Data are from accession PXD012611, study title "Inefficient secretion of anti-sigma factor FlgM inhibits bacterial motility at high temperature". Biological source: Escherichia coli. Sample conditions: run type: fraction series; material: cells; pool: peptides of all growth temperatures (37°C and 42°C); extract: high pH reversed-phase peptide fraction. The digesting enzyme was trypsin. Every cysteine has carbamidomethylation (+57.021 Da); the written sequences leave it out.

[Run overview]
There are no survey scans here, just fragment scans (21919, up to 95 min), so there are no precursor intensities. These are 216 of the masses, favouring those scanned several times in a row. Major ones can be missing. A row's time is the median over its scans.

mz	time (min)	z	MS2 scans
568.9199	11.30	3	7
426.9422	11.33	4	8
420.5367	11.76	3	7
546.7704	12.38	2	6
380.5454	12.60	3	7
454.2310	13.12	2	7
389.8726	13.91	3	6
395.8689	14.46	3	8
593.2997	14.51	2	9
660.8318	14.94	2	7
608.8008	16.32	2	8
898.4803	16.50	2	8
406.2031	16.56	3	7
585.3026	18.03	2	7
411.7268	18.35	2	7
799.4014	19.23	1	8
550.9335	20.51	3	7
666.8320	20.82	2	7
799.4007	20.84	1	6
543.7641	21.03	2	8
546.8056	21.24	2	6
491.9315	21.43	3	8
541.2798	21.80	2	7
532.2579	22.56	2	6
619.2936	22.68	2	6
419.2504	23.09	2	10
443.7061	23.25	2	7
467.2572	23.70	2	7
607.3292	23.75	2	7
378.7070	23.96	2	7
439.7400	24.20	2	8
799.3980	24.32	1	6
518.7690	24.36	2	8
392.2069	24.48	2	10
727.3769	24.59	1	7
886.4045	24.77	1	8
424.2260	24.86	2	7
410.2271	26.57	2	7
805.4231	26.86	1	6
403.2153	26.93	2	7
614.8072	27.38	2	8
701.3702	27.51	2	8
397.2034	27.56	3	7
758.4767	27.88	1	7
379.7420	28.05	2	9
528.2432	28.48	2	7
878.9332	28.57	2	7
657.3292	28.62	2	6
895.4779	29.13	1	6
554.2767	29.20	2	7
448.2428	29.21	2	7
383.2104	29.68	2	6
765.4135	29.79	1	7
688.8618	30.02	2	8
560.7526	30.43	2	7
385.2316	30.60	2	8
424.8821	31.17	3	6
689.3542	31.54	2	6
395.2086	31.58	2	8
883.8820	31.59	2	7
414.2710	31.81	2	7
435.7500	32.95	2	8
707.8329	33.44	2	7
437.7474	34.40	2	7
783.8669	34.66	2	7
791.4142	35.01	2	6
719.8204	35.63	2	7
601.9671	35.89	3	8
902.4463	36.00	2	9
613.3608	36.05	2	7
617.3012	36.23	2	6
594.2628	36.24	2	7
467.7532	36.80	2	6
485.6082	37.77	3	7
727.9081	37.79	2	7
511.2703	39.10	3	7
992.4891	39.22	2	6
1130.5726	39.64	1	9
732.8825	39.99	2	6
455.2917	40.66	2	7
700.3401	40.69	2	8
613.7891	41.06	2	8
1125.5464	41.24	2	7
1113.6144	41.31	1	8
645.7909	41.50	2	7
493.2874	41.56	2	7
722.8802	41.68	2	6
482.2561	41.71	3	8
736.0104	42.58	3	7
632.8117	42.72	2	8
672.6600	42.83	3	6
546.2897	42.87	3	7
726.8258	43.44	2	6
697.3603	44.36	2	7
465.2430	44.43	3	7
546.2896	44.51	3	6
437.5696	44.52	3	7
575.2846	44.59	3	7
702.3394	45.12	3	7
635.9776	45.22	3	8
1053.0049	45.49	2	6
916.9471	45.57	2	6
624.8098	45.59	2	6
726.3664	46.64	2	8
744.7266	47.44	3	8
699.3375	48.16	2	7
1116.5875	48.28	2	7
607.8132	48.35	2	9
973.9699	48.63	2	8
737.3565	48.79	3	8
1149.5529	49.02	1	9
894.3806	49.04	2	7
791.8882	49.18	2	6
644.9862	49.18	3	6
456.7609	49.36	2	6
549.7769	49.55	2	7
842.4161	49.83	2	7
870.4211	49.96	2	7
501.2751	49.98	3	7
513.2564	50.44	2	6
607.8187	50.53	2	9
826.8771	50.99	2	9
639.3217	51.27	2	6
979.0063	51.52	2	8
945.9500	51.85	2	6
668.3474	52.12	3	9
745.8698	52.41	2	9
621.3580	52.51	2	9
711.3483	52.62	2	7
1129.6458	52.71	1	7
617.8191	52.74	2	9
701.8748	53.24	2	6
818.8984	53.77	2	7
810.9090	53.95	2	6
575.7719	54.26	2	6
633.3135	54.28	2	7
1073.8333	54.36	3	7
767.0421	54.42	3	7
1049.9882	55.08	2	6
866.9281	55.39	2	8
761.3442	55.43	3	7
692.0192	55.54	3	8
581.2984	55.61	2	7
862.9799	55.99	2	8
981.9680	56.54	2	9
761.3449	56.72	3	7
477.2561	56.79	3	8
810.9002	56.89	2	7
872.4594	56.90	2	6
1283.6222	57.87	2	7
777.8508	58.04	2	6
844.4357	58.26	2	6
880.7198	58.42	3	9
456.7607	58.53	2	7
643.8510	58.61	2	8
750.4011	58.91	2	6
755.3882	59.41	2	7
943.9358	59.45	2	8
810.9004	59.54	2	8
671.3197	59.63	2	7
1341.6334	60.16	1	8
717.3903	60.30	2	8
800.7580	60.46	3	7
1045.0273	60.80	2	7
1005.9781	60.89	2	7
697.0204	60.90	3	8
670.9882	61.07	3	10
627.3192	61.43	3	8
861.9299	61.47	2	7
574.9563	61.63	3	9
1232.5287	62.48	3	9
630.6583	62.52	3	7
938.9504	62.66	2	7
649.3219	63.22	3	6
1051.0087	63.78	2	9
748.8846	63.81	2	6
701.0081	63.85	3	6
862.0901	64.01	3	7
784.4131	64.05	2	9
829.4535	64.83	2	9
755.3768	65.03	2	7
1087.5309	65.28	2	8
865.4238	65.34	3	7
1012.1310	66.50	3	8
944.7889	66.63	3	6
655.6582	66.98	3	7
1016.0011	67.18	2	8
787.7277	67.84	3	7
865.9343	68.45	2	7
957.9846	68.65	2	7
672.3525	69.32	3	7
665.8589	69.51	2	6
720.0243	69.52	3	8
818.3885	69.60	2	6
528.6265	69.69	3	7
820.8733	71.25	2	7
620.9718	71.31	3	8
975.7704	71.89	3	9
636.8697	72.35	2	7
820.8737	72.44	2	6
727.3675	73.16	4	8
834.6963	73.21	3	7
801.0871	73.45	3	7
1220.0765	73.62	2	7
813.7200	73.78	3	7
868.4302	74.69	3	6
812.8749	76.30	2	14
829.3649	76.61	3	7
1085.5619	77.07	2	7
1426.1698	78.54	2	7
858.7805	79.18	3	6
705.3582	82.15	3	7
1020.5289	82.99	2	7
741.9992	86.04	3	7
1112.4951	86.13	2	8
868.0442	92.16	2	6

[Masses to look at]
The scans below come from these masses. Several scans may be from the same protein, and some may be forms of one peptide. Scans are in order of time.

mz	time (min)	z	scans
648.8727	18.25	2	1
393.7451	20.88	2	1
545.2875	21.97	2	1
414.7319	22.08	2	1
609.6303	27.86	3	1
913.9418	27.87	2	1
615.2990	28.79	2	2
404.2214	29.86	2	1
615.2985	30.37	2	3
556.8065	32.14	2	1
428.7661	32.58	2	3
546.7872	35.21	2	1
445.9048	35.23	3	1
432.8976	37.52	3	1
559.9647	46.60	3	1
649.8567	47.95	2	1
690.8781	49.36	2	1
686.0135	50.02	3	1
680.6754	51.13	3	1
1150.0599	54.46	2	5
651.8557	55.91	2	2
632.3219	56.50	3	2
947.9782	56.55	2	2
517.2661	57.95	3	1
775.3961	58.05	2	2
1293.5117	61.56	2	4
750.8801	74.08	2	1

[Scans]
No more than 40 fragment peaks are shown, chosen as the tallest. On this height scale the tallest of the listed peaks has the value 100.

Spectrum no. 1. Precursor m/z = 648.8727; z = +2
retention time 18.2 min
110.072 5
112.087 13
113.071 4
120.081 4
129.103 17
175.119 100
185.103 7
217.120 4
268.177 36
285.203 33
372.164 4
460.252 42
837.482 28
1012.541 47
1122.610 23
Peaks accounted for:
175.119 → y1 +R
460.252 → y4 +VAD
1012.541 → y9
285.203 → b2 +KR
837.482 → b7
1122.610 → b10 +VAD
268.177 → b2-NH3
112.087 → immonium R-NH3
Peptide call: KRPVLQDVADR, 0.90

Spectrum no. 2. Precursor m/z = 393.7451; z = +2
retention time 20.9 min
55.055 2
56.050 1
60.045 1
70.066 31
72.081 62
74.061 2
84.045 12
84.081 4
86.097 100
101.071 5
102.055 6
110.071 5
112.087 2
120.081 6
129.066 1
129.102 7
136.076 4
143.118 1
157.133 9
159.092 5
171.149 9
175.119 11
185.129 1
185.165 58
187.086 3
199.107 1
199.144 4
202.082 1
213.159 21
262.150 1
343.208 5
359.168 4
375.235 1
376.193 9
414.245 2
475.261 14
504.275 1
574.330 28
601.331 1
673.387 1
Peaks accounted for:
175.119 → y1 +R
376.193 → y3 +SN
475.261 → y4 +V
574.330 → y5 +V
213.159 → b2 +LV
359.168 → y3-NH3
185.165 → a2
171.149 → int. VV-CO
199.144 → int. VV
202.082 → int. SN
60.045 → immonium S
72.081 → immonium V
86.097 → immonium L/I
112.087 → immonium R-NH3
Peptide call: LVVVSNR, 0.98

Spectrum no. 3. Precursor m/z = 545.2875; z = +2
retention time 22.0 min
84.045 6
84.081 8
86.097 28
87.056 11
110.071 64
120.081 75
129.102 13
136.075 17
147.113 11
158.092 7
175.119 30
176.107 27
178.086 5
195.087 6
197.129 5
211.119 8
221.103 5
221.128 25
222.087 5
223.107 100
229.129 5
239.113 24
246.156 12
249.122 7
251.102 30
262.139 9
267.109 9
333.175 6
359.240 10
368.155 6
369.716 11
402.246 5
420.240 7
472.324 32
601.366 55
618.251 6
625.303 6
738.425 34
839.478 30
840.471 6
Peaks accounted for:
175.119 → y1 +R
246.156 → y2 +A
359.240 → y3 +I
472.324 → y4 +L
601.366 → y5 +E
738.425 → y6 +H
369.716 → y6²⁺
839.478 → y7 +T
420.240 → y7²⁺
251.102 → b2 +SY
618.251 → b5 +THE
158.092 → y1-NH3
229.129 → y2-NH3
223.107 → a2
211.119 → int. TH-CO
221.103 → int. TH-H2O
239.113 → int. TH
267.109 → int. HE
368.155 → int. THE
84.045 → immonium E-H2O
86.097 → immonium L/I
110.071 → immonium H
136.075 → immonium Y
Peptide call: SYTHELIAR, 0.99

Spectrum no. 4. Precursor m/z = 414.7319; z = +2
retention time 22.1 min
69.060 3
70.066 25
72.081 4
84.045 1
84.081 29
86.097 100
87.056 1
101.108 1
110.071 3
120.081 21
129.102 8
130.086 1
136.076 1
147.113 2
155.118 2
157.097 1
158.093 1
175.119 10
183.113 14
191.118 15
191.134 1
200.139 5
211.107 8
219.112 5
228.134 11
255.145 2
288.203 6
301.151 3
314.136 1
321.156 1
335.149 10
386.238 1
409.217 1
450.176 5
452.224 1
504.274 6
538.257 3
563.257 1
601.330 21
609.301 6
Peaks accounted for:
175.119 → y1 +R
288.203 → y2 +I
504.274 → y4 +SE
601.330 → y5 +P
228.134 → b2 +LN
158.093 → y1-NH3
211.107 → b2-NH3
200.139 → a2
314.136 → int. PSE
70.066 → immonium P
84.045 → immonium E-H2O
86.097 → immonium L/I
87.056 → immonium N
Peptide call: LNPSEIR, 0.95

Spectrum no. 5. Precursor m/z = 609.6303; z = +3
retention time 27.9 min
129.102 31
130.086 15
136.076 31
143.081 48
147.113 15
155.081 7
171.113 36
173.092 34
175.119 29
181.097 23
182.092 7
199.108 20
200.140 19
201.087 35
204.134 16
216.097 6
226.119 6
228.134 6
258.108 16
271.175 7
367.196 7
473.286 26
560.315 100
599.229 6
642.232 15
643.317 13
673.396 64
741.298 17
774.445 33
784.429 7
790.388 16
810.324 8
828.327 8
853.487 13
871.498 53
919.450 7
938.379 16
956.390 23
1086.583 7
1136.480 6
Peaks accounted for:
175.119 → y1 +R
473.286 → y4 +GQI
560.315 → y5 +S
673.396 → y6 +L
774.445 → y7 +T
871.498 → y8 +P
1086.583 → y10 +SQ
143.081 → b2 +AA
258.108 → b3 +D
642.232 → b6 +SCH
741.298 → b7 +V
828.327 → b8 +S
956.390 → b9 +Q
271.175 → y2-NH3
853.487 → y8-H2O
810.324 → b8-H2O
938.379 → b9-H2O
1136.480 → b11-H2O
171.113 → int. PT-CO
181.097 → int. PT-H2O
199.108 → int. PT
216.097 → int. SQ
226.119 → int. QP
Peptide call: AADSCHVSQPTLSGQIR, 0.99

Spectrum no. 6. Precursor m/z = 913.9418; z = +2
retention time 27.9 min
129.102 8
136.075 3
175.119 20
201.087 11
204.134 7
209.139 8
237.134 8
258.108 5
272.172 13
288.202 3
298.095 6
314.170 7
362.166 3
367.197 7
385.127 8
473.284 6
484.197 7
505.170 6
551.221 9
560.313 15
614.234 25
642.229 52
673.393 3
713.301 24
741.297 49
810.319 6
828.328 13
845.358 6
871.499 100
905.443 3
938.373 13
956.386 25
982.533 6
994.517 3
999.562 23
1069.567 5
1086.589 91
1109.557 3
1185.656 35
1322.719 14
Same neutral mass as scan 5, in a different charge state and at about the same time. Recurring here: scan 5's b8, b9, y1, y4, y5, y6, y8 and y10.
Peaks accounted for:
175.119 → y1 +R
288.202 → y2 +I
473.284 → y4 +GQ
560.313 → y5 +S
673.393 → y6 +L
871.499 → y8 +PT
999.562 → y9 +Q
1086.589 → y10 +S
1185.656 → y11 +V
1322.719 → y12 +H
258.108 → b3 +AAD
505.170 → b5 +SC
642.229 → b6 +H
741.297 → b7 +V
828.328 → b8 +S
956.386 → b9 +Q
982.533 → y9-NH3
1069.567 → y10-NH3
810.319 → b8-H2O
938.373 → b9-H2O
614.234 → a6
713.301 → a7
209.139 → int. HV-CO
237.134 → int. HV
298.095 → int. CH
385.127 → int. SCH
484.197 → int. SCHV
Peptide call: AADSCHVSQPTLSGQIR, 0.99

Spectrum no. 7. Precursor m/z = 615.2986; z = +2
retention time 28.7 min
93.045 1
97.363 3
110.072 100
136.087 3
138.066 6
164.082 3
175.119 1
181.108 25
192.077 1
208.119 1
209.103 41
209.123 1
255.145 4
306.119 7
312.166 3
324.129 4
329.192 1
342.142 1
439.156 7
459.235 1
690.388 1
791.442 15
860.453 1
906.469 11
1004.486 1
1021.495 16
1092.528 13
Peaks accounted for:
1021.495 → y7
1092.528 → y8 +A
209.103 → b2 +HA
181.108 → a2
110.072 → immonium H
Peptide call: HAYQLHWM[+15.9949]K, 0.90

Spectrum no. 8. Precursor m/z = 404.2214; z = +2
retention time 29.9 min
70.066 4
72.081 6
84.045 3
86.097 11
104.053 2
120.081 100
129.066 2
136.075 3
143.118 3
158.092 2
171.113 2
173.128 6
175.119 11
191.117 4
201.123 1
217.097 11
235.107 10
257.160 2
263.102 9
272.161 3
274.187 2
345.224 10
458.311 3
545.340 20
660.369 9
Peaks accounted for:
175.119 → y1 +R
274.187 → y2 +V
345.224 → y3 +A
458.311 → y4 +L
545.340 → y5 +S
660.369 → y6 +D
263.102 → b2 +FD
158.092 → y1-NH3
257.160 → y2-NH3
235.107 → a2
143.118 → int. AV-CO
171.113 → int. AV
173.128 → int. SL-CO
201.123 → int. SL
272.161 → int. SLA
72.081 → immonium V
86.097 → immonium L/I
120.081 → immonium F
Peptide call: FDSLAVR, 0.99

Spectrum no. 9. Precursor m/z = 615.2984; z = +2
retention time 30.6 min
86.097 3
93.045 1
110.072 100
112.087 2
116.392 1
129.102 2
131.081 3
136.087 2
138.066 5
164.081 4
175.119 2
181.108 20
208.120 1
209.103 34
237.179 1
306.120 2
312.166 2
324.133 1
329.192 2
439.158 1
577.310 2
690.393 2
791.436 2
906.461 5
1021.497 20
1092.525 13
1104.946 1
The same precursor as scan 7, but 2 min later. Shared peaks include scan 7's b2, y7 and y8.
Peaks accounted for:
1021.497 → y7
1092.525 → y8 +A
209.103 → b2 +HA
129.102 → y1-H2O
181.108 → a2
86.097 → immonium L/I
110.072 → immonium H
Peptide call: HAYQLHWM[+15.9949]K, 0.85

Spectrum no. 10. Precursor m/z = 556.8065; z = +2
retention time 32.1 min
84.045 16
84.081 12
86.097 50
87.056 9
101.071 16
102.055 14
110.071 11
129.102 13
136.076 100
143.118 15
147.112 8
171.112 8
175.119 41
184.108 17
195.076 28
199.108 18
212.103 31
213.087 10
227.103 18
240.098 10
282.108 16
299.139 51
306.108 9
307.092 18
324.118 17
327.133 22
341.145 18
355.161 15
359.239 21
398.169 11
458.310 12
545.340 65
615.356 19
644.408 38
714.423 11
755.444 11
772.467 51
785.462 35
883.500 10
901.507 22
Peaks accounted for:
175.119 → y1 +R
359.239 → y3 +AL
458.310 → y4 +V
545.340 → y5 +S
644.408 → y6 +V
772.467 → y7 +Q
901.507 → y8 +E
212.103 → b2 +NP
341.145 → b3 +E
755.444 → y7-NH3
883.500 → y8-H2O
195.076 → b2-NH3
324.118 → b3-NH3
87.056 → a1
184.108 → a2
143.118 → int. VA-CO
171.112 → int. VA
199.108 → int. PE-CO
227.103 → int. PE
355.161 → int. PEQ
84.045 → immonium E-H2O
86.097 → immonium L/I
101.071 → immonium Q
102.055 → immonium E
Peptide call: NPEQVSVALR, 0.99

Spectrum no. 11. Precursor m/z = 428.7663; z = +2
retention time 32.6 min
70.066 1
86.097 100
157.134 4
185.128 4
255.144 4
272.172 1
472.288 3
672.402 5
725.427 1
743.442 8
Peaks accounted for:
272.172 → y2 +PR
672.402 → y6
743.442 → y7 +A
185.128 → b2 +LA
255.144 → y2-NH3
725.427 → y7-H2O
157.134 → a2
70.066 → immonium P
86.097 → immonium L/I
Peptide call: LASVLTPR, 0.85

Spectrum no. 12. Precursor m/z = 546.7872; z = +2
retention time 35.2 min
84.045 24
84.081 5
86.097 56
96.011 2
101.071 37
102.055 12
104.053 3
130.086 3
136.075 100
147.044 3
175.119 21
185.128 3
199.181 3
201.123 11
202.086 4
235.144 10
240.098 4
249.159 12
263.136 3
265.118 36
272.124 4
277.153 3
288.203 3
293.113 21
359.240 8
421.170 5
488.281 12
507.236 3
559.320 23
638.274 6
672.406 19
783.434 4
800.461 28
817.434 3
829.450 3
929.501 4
Peaks accounted for:
175.119 → y1 +R
288.203 → y2 +I
359.240 → y3 +A
488.281 → y4 +E
559.320 → y5 +A
672.406 → y6 +L
800.461 → y7 +Q
929.501 → y8 +E
293.113 → b2 +YE
421.170 → b3 +Q
783.434 → y7-NH3
265.118 → a2
185.128 → int. LA
272.124 → int. AEA
84.045 → immonium E-H2O
86.097 → immonium L/I
101.071 → immonium Q
102.055 → immonium E
136.075 → immonium Y
Peptide call: YEQLAEAIR, 0.99

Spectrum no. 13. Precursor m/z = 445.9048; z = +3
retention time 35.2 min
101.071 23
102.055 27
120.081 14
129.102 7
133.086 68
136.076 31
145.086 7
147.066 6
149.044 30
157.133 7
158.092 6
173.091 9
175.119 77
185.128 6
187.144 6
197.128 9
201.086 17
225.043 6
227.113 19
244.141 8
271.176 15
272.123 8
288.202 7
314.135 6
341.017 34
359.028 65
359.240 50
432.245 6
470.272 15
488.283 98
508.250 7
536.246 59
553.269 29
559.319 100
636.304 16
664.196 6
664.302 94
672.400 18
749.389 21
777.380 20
Against scan 12, the neutral mass is about 243.13 Da heavier. The peaks in common include scan 12's y1, y2, y3, y4, y5 and y6. Moved by the same mass: scan 12's b2 to 536.246 (b4 here), b3 to 664.302 (b5 here).
Peaks accounted for:
175.119 → y1 +R
288.202 → y2 +I
359.240 → y3 +A
488.283 → y4 +E
559.319 → y5 +A
672.400 → y6 +L
244.141 → b2 +SR
536.246 → b4 +YE
664.302 → b5 +Q
777.380 → b6 +L
158.092 → y1-NH3
271.176 → y2-NH3
470.272 → y4-H2O
227.113 → b2-NH3
508.250 → a4
749.389 → a6
157.133 → int. LA-CO
173.091 → int. AE-CO
185.128 → int. LA
201.086 → int. AE
272.123 → int. AEA
101.071 → immonium Q
102.055 → immonium E
136.076 → immonium Y
Peptide call: SRYEQLAEAIR, 0.99

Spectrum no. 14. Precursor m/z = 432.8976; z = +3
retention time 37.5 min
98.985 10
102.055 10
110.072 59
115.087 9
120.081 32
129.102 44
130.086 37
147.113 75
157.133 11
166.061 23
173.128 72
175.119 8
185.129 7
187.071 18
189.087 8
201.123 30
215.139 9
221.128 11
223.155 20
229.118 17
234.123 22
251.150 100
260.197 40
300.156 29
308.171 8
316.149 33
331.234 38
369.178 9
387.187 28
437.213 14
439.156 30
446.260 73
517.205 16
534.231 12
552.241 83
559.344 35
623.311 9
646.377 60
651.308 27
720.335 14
Peaks accounted for:
147.113 → y1 +K
260.197 → y2 +L
331.234 → y3 +A
446.260 → y4 +D
559.344 → y5 +L
646.377 → y6 +S
251.150 → b2 +LH
308.171 → b3 +G
437.213 → b4 +E
552.241 → b5 +D
651.308 → b6 +V
129.102 → y1-H2O
130.086 → y1-NH3
534.231 → b5-H2O
720.335 → b7-H2O
223.155 → a2
623.311 → a6
157.133 → int. AL-CO
173.128 → int. SL-CO
185.129 → int. AL
187.071 → int. GE
201.123 → int. SL
229.118 → int. LD
300.156 → int. LDA
316.149 → int. SLD
387.187 → int. SLDA
439.156 → int. HGED
102.055 → immonium E
110.072 → immonium H
Peptide call: LHGEDVSLDALK, 0.99

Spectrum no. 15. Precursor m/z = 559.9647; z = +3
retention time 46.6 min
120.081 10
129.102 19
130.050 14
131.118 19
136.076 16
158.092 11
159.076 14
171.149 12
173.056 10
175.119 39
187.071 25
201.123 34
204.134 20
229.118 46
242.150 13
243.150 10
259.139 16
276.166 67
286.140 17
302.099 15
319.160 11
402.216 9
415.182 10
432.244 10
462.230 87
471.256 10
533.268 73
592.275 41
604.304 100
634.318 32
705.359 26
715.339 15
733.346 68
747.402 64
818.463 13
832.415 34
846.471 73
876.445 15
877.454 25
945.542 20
Peaks accounted for:
175.119 → y1 +R
276.166 → y2 +T
462.230 → y4 +GE
533.268 → y5 +A
604.304 → y6 +A
733.346 → y7 +E
832.415 → y8 +V
471.256 → b4
634.318 → b5 +Y
747.402 → b6 +L
846.471 → b7 +V
945.542 → b8 +V
158.092 → y1-NH3
259.139 → y2-NH3
715.339 → y7-H2O
159.076 → int. GE-CO
187.071 → int. GE
201.123 → int. VE-CO
229.118 → int. VE
136.076 → immonium Y
Peptide call: KNVEYLVVEAAGETR, 0.99

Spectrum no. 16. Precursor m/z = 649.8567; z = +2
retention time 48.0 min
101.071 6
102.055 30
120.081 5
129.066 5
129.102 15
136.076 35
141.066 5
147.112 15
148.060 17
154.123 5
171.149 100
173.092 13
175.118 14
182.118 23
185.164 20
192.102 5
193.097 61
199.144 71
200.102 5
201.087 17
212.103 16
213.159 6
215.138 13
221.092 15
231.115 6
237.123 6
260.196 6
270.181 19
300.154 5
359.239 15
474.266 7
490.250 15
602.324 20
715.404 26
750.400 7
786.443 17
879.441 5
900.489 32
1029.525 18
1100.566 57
Peaks accounted for:
175.118 → y1 +R
359.239 → y3 +AL
474.266 → y4 +D
602.324 → y5 +Q
715.404 → y6 +L
786.443 → y7 +A
900.489 → y8 +N
1029.525 → y9 +E
1100.566 → y10 +A
199.144 → b2 +VV
270.181 → b3 +A
171.149 → a2
173.092 → int. AE-CO
201.087 → int. AE
300.154 → int. VAE
101.071 → immonium Q
102.055 → immonium E
Peptide call: VVAENALQDALR, 0.99

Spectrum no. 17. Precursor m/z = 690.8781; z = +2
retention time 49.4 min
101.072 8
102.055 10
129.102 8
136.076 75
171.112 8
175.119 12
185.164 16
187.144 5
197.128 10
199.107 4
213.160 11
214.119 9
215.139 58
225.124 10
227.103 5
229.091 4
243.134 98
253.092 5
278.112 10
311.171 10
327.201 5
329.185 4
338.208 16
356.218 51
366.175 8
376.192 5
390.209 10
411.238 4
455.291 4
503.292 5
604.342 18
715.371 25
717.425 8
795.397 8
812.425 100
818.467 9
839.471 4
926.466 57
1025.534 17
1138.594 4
Peaks accounted for:
175.119 → y1 +R
376.192 → y3 +NS
715.371 → y6 +PLE
812.425 → y7 +P
926.466 → y8 +N
1025.534 → y9 +V
243.134 → b2 +EL
356.218 → b3 +L
795.397 → y7-NH3
225.124 → b2-H2O
338.208 → b3-H2O
102.055 → a1
215.139 → a2
185.164 → int. LV-CO
213.160 → int. LV
214.119 → int. VN
311.171 → int. VNP
327.201 → int. LVN
Peptide call: ELLVNPPLENSR, 0.99
Probably mixed in: DDYNPETEQYTLTISQR, 3+, precursor 691.65. Ions: y3 390.209, y4 503.292, y5 604.342, y6 717.425, y7 818.467

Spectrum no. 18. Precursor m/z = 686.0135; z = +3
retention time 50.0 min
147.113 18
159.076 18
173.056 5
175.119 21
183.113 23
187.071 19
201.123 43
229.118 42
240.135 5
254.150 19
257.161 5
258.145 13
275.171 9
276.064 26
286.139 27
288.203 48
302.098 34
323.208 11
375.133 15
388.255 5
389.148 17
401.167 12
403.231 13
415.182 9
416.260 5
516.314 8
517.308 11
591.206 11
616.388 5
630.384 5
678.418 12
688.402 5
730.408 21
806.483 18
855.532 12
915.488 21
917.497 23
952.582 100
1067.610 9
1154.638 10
Peaks accounted for:
147.113 → y1 +K
275.171 → y2 +Q
388.255 → y3 +L
630.384 → y5 +LE
855.532 → y7 +PK
952.582 → y8 +P
1067.610 → y9 +D
1154.638 → y10 +S
229.118 → b2 +ID
286.139 → b3 +G
415.182 → b4 +E
257.161 → y2-H2O
201.123 → a2
258.145 → a3
159.076 → int. GE-CO
173.056 → int. DG
187.071 → int. GE
276.064 → int. CD
302.098 → int. DGE
323.208 → int. PPK
375.133 → int. VCD
389.148 → int. EVC
401.167 → int. DGEV
678.418 → int. PPKLEL
Peptide call: IDGEVCDLSDPPKLELQK, 0.99

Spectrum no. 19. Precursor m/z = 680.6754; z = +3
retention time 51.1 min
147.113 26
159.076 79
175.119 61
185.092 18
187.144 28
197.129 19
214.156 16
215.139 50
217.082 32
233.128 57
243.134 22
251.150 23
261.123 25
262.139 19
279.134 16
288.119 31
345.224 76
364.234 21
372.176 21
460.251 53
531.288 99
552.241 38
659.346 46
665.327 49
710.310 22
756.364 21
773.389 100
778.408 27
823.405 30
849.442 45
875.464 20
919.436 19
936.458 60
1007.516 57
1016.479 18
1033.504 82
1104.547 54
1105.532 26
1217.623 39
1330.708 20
Peaks accounted for:
175.119 → y1 +R
345.224 → y3 +AV
460.251 → y4 +D
531.288 → y5 +A
659.346 → y6 +Q
773.389 → y7 +N
936.458 → y8 +Y
1033.504 → y9 +P
1217.623 → y11 +IA
1330.708 → y12 +L
159.076 → b2 +SA
710.310 → b7
1007.516 → b10 +LIA
756.364 → y7-NH3
1016.479 → y9-NH3
215.139 → int. EL-CO
233.128 → int. PY-CO
243.134 → int. EL
251.150 → int. LH
261.123 → int. PY
364.234 → int. LHL
Peptide call: SAN[+0.9840]GELHLIAPYNQADAVR, 0.90

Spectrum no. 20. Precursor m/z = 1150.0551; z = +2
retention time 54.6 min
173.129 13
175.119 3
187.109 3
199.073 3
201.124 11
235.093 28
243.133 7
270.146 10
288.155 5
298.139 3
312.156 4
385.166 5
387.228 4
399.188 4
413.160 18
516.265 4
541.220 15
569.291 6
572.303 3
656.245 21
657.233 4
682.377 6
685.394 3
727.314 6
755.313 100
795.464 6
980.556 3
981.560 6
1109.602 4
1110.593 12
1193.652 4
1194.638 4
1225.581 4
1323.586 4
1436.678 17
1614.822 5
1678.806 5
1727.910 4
Peaks accounted for:
235.093 → y2 +SE
413.160 → b4
541.220 → b5 +Q
656.245 → b6 +D
755.313 → b7 +V
1323.586 → b12
1436.678 → b13 +I
1678.806 → b15 +IE
516.265 → y5-H2O
385.166 → a4
727.314 → a7
173.129 → int. VT-CO
187.109 → int. SV
201.124 → int. VT
243.133 → int. IE
270.146 → int. SVT-H2O
288.155 → int. SVT
312.156 → int. DVP
569.291 → int. PKEDV
682.377 → int. PKEDVI
Peptide call: SGMHQDVPKEDVIIESVTVSE, 0.90

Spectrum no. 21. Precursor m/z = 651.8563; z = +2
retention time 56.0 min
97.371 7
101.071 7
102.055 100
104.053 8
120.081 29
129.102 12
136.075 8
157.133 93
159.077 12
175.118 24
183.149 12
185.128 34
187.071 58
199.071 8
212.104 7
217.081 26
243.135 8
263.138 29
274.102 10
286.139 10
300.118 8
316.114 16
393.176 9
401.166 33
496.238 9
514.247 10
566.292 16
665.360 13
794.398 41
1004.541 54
Peaks accounted for:
175.118 → y1 +R
566.292 → y4 +EYV
665.360 → y5 +V
794.398 → y6 +E
1004.541 → y8 +PL
185.128 → b2 +AI
157.133 → a2
102.055 → immonium E
136.075 → immonium Y
Peptide call: AINPLEVEYVR, 0.99

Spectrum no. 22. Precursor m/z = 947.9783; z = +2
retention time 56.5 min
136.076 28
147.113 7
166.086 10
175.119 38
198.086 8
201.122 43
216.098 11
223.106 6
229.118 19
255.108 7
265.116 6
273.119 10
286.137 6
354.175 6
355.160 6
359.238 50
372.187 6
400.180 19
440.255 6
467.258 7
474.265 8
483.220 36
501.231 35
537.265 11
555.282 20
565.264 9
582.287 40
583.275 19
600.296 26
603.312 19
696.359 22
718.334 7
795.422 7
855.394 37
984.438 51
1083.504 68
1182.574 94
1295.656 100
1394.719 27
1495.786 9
Peaks accounted for:
175.119 → y1 +R
359.238 → y3 +AI
474.265 → y4 +D
603.312 → y5 +E
718.334 → y6 +D
855.394 → y7 +H
984.438 → y8 +E
1083.504 → y9 +V
1182.574 → y10 +V
1295.656 → y11 +I
1394.719 → y12 +V
1495.786 → y13 +T
229.118 → b2 +DL
286.137 → b3 +G
400.180 → b4 +N
501.231 → b5 +T
600.296 → b6 +V
483.220 → b5-H2O
582.287 → b6-H2O
583.275 → b6-NH3
696.359 → b7-NH3
795.422 → b8-NH3
201.122 → a2
372.187 → a4
198.086 → int. NT-H2O
216.098 → int. NT
255.108 → int. GNT-H2O
273.119 → int. GNT
Peptide call: DLGNTVIVVEHDEDAIR, 0.99

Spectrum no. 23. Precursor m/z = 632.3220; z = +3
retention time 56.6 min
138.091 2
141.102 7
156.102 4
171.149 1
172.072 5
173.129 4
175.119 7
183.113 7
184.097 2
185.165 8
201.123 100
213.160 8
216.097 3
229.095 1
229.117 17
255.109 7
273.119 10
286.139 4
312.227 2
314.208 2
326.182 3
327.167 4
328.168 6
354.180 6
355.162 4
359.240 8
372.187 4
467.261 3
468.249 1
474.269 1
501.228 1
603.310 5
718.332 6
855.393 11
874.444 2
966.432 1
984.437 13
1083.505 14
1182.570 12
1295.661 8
Same neutral mass as scan 22, in a different charge state and at about the same time. Shared peaks include that scan's y4, y5, y6, y7, y8, y9, y10 and y11.
Peaks accounted for:
175.119 → y1 +R
359.240 → y3 +AI
474.269 → y4 +D
603.310 → y5 +E
718.332 → y6 +D
855.393 → y7 +H
984.437 → y8 +E
1083.505 → y9 +V
1182.570 → y10 +V
1295.661 → y11 +I
229.117 → b2 +DL
286.139 → b3 +G
501.228 → b5 +NT
966.432 → y8-H2O
201.123 → a2
172.072 → int. GN
185.165 → int. VI-CO
213.160 → int. VI
216.097 → int. NT
255.109 → int. GNT-H2O
273.119 → int. GNT
312.227 → int. VIV
314.208 → int. TVI
372.187 → int. GNTV
Peptide call: DLGNTVIVVEHDEDAIR, 0.99

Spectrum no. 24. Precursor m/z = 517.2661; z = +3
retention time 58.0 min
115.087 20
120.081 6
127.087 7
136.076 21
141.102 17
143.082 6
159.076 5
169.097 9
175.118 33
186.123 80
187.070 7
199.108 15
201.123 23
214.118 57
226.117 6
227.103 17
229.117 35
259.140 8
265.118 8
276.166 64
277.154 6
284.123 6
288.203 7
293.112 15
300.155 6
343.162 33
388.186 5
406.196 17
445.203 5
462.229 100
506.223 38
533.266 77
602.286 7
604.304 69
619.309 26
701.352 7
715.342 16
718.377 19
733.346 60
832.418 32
Relative to scan 15, this peptide measures about 128.10 Da lighter. Recurring here: scan 15's y1, y2, y4, y5, y6, y7 and y8. Shifted by that mass: that scan's b4 to 343.162 (b3 here), b5 to 506.223 (b4 here), b6 to 619.309 (b5 here), b7 to 718.377 (b6 here).
Peaks accounted for:
175.118 → y1 +R
276.166 → y2 +T
462.229 → y4 +GE
533.266 → y5 +A
604.304 → y6 +A
733.346 → y7 +E
832.418 → y8 +V
214.118 → b2 +NV
343.162 → b3 +E
506.223 → b4 +Y
619.309 → b5 +L
718.377 → b6 +V
259.140 → y2-NH3
388.186 → y3-NH3
445.203 → y4-NH3
715.342 → y7-H2O
602.286 → b5-NH3
701.352 → b6-NH3
186.123 → a2
115.087 → int. AA-CO
143.082 → int. AA
159.076 → int. GE-CO
187.070 → int. GE
201.123 → int. VE-CO
229.117 → int. VE
265.118 → int. EY-CO
277.154 → int. YL
293.112 → int. EY
300.155 → int. VEA
406.196 → int. EYL
136.076 → immonium Y
Peptide call: NVEYLVVEAAGETR, 0.99

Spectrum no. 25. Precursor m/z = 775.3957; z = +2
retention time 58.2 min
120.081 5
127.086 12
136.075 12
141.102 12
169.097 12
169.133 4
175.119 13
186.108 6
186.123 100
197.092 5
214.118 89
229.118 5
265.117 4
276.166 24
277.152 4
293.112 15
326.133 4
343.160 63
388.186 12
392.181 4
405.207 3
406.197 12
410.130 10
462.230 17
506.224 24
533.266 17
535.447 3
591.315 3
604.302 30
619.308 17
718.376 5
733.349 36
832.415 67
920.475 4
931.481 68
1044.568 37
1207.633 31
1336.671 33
Same neutral mass as scan 24, in a different charge state and at about the same time. Recurring here: scan 24's b6, y1, y2, y4, y5, y6, y7 and y8.
Peaks accounted for:
175.119 → y1 +R
276.166 → y2 +T
405.207 → y3 +E
462.230 → y4 +G
533.266 → y5 +A
604.302 → y6 +A
733.349 → y7 +E
832.415 → y8 +V
931.481 → y9 +V
1044.568 → y10 +L
1207.633 → y11 +Y
1336.671 → y12 +E
214.118 → b2 +NV
343.160 → b3 +E
506.224 → b4 +Y
619.308 → b5 +L
718.376 → b6 +V
388.186 → y3-NH3
197.092 → b2-NH3
326.133 → b3-NH3
186.123 → a2
591.315 → a5
229.118 → int. VE
265.117 → int. EY-CO
277.152 → int. YL
293.112 → int. EY
392.181 → int. VEY
406.197 → int. EYL
136.075 → immonium Y
Peptide call: NVEYLVVEAAGETR, 0.99

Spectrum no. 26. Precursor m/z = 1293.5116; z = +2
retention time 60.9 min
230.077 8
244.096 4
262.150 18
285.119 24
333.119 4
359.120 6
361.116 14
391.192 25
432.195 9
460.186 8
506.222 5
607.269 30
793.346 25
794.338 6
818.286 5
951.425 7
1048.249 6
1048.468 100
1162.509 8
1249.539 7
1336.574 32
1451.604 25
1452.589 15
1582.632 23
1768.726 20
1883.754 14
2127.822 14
Peaks accounted for: nothing assigned
Peptide call: none found
A peptide near this m/z would explain some peaks: GGNMVDQDWMDSSNPGTWTDESR, 2+, precursor 1293.02. Ions: y2 262.150, y3 391.192, y4 506.222, y5 607.269, y6 793.346, y9 1048.468, y10 1162.509, y11 1249.539, y12 1336.574, y13 1451.604, y15 1768.726, y16 1883.754

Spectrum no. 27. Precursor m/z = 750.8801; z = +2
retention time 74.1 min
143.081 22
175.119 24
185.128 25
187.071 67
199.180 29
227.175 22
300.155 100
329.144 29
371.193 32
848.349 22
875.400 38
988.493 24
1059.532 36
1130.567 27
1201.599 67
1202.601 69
Peaks accounted for:
175.119 → y1 +R
875.400 → y7
988.493 → y8 +I
1059.532 → y9 +A
1130.567 → y10 +A
1201.599 → y11 +A
187.071 → b2 +DA
300.155 → b3 +I
371.193 → b4 +A
143.081 → int. AA
185.128 → int. AI
1202.601 → y11 iso1
Peptide call: DAIAAAIDVLN[+0.9840]EER, 0.90

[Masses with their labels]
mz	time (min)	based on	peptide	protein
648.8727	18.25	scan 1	KRPVLQDVADR	gntR
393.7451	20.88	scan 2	LVVVSNR	otsA
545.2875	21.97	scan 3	SYTHELIAR	murI
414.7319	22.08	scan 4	LNPSEIR	tsaC
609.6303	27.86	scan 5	AADSCHVSQPTLSGQIR	oxyR
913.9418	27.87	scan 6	AADSCHVSQPTLSGQIR	oxyR
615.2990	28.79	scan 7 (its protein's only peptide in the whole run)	HAYQLHWM[+15.9949]K	Uncharacterized protein (Q8XCL7) (rests on one peptide)
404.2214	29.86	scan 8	FDSLAVR	tsaC
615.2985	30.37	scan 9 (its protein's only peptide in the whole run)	HAYQLHWM[+15.9949]K	Uncharacterized protein (Q8XCL7) (rests on one peptide)
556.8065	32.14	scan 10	NPEQVSVALR	gntR
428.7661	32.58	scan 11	LASVLTPR	gntR (or a close relative)
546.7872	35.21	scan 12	YEQLAEAIR	oxyR
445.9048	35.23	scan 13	SRYEQLAEAIR	oxyR
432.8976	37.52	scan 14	LHGEDVSLDALK	murI
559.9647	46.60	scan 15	KNVEYLVVEAAGETR	rof
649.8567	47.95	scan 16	VVAENALQDALR	ddlB
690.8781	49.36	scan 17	ELLVNPPLENSR	fliM
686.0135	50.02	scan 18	IDGEVCDLSDPPKLELQK	uvrA
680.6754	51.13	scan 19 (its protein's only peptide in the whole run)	SAN[+0.9840]GELHLIAPYNQADAVR	trmO (rests on one peptide)
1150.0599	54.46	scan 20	SGMHQDVPKEDVIIESVTVSE	ppiB
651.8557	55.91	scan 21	AINPLEVEYVR	fliM
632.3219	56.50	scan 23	DLGNTVIVVEHDEDAIR	uvrA
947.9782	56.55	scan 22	DLGNTVIVVEHDEDAIR	uvrA
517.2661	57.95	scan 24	NVEYLVVEAAGETR	rof
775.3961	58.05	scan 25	NVEYLVVEAAGETR	rof
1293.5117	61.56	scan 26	no label	-
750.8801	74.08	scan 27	DAIAAAIDVLN[+0.9840]EER	tsaC

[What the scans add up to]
- Scans 1, 10 and 11: 3 peptides of HTH-type transcriptional regulator GntR (gntR, P0ACP5). These scans cover residues 4-14, 28-37 and 287-294 of its 331 residues. 1 of the peptides could also come from a close relative.
- Scans 3 and 14: 2 peptides of Glutamate racemase (murI, P63633). These scans cover residues 142-150 and 173-184 of its 285 residues.
- Scans 4, 8 and 27: 3 peptides of Threonylcarbamoyl-AMP synthase (tsaC, Q8X8F8). These scans cover residues 8-21, 111-117 and 173-179 of its 190 residues.
- Scans 5, 6, 12 and 13: 3 peptides of Hydrogen peroxide-inducible genes activator (oxyR, P0ACQ6). These scans cover residues 21-37 and 280-290 of its 305 residues.
- Scans 15, 24 and 25: 2 peptides of Protein rof (rof, P0AFW8). These scans cover residues 47-61 of its 84 residues.
- Scans 17 and 21: 2 peptides of Flagellar motor switch protein FliM (fliM, P06974). These scans cover residues 171-181 and 229-240 of its 334 residues.
- Scans 18, 22 and 23: 2 peptides of UvrABC system protein A (uvrA, Q8X5U9). These scans cover residues 179-196 and 536-552 of its 940 residues.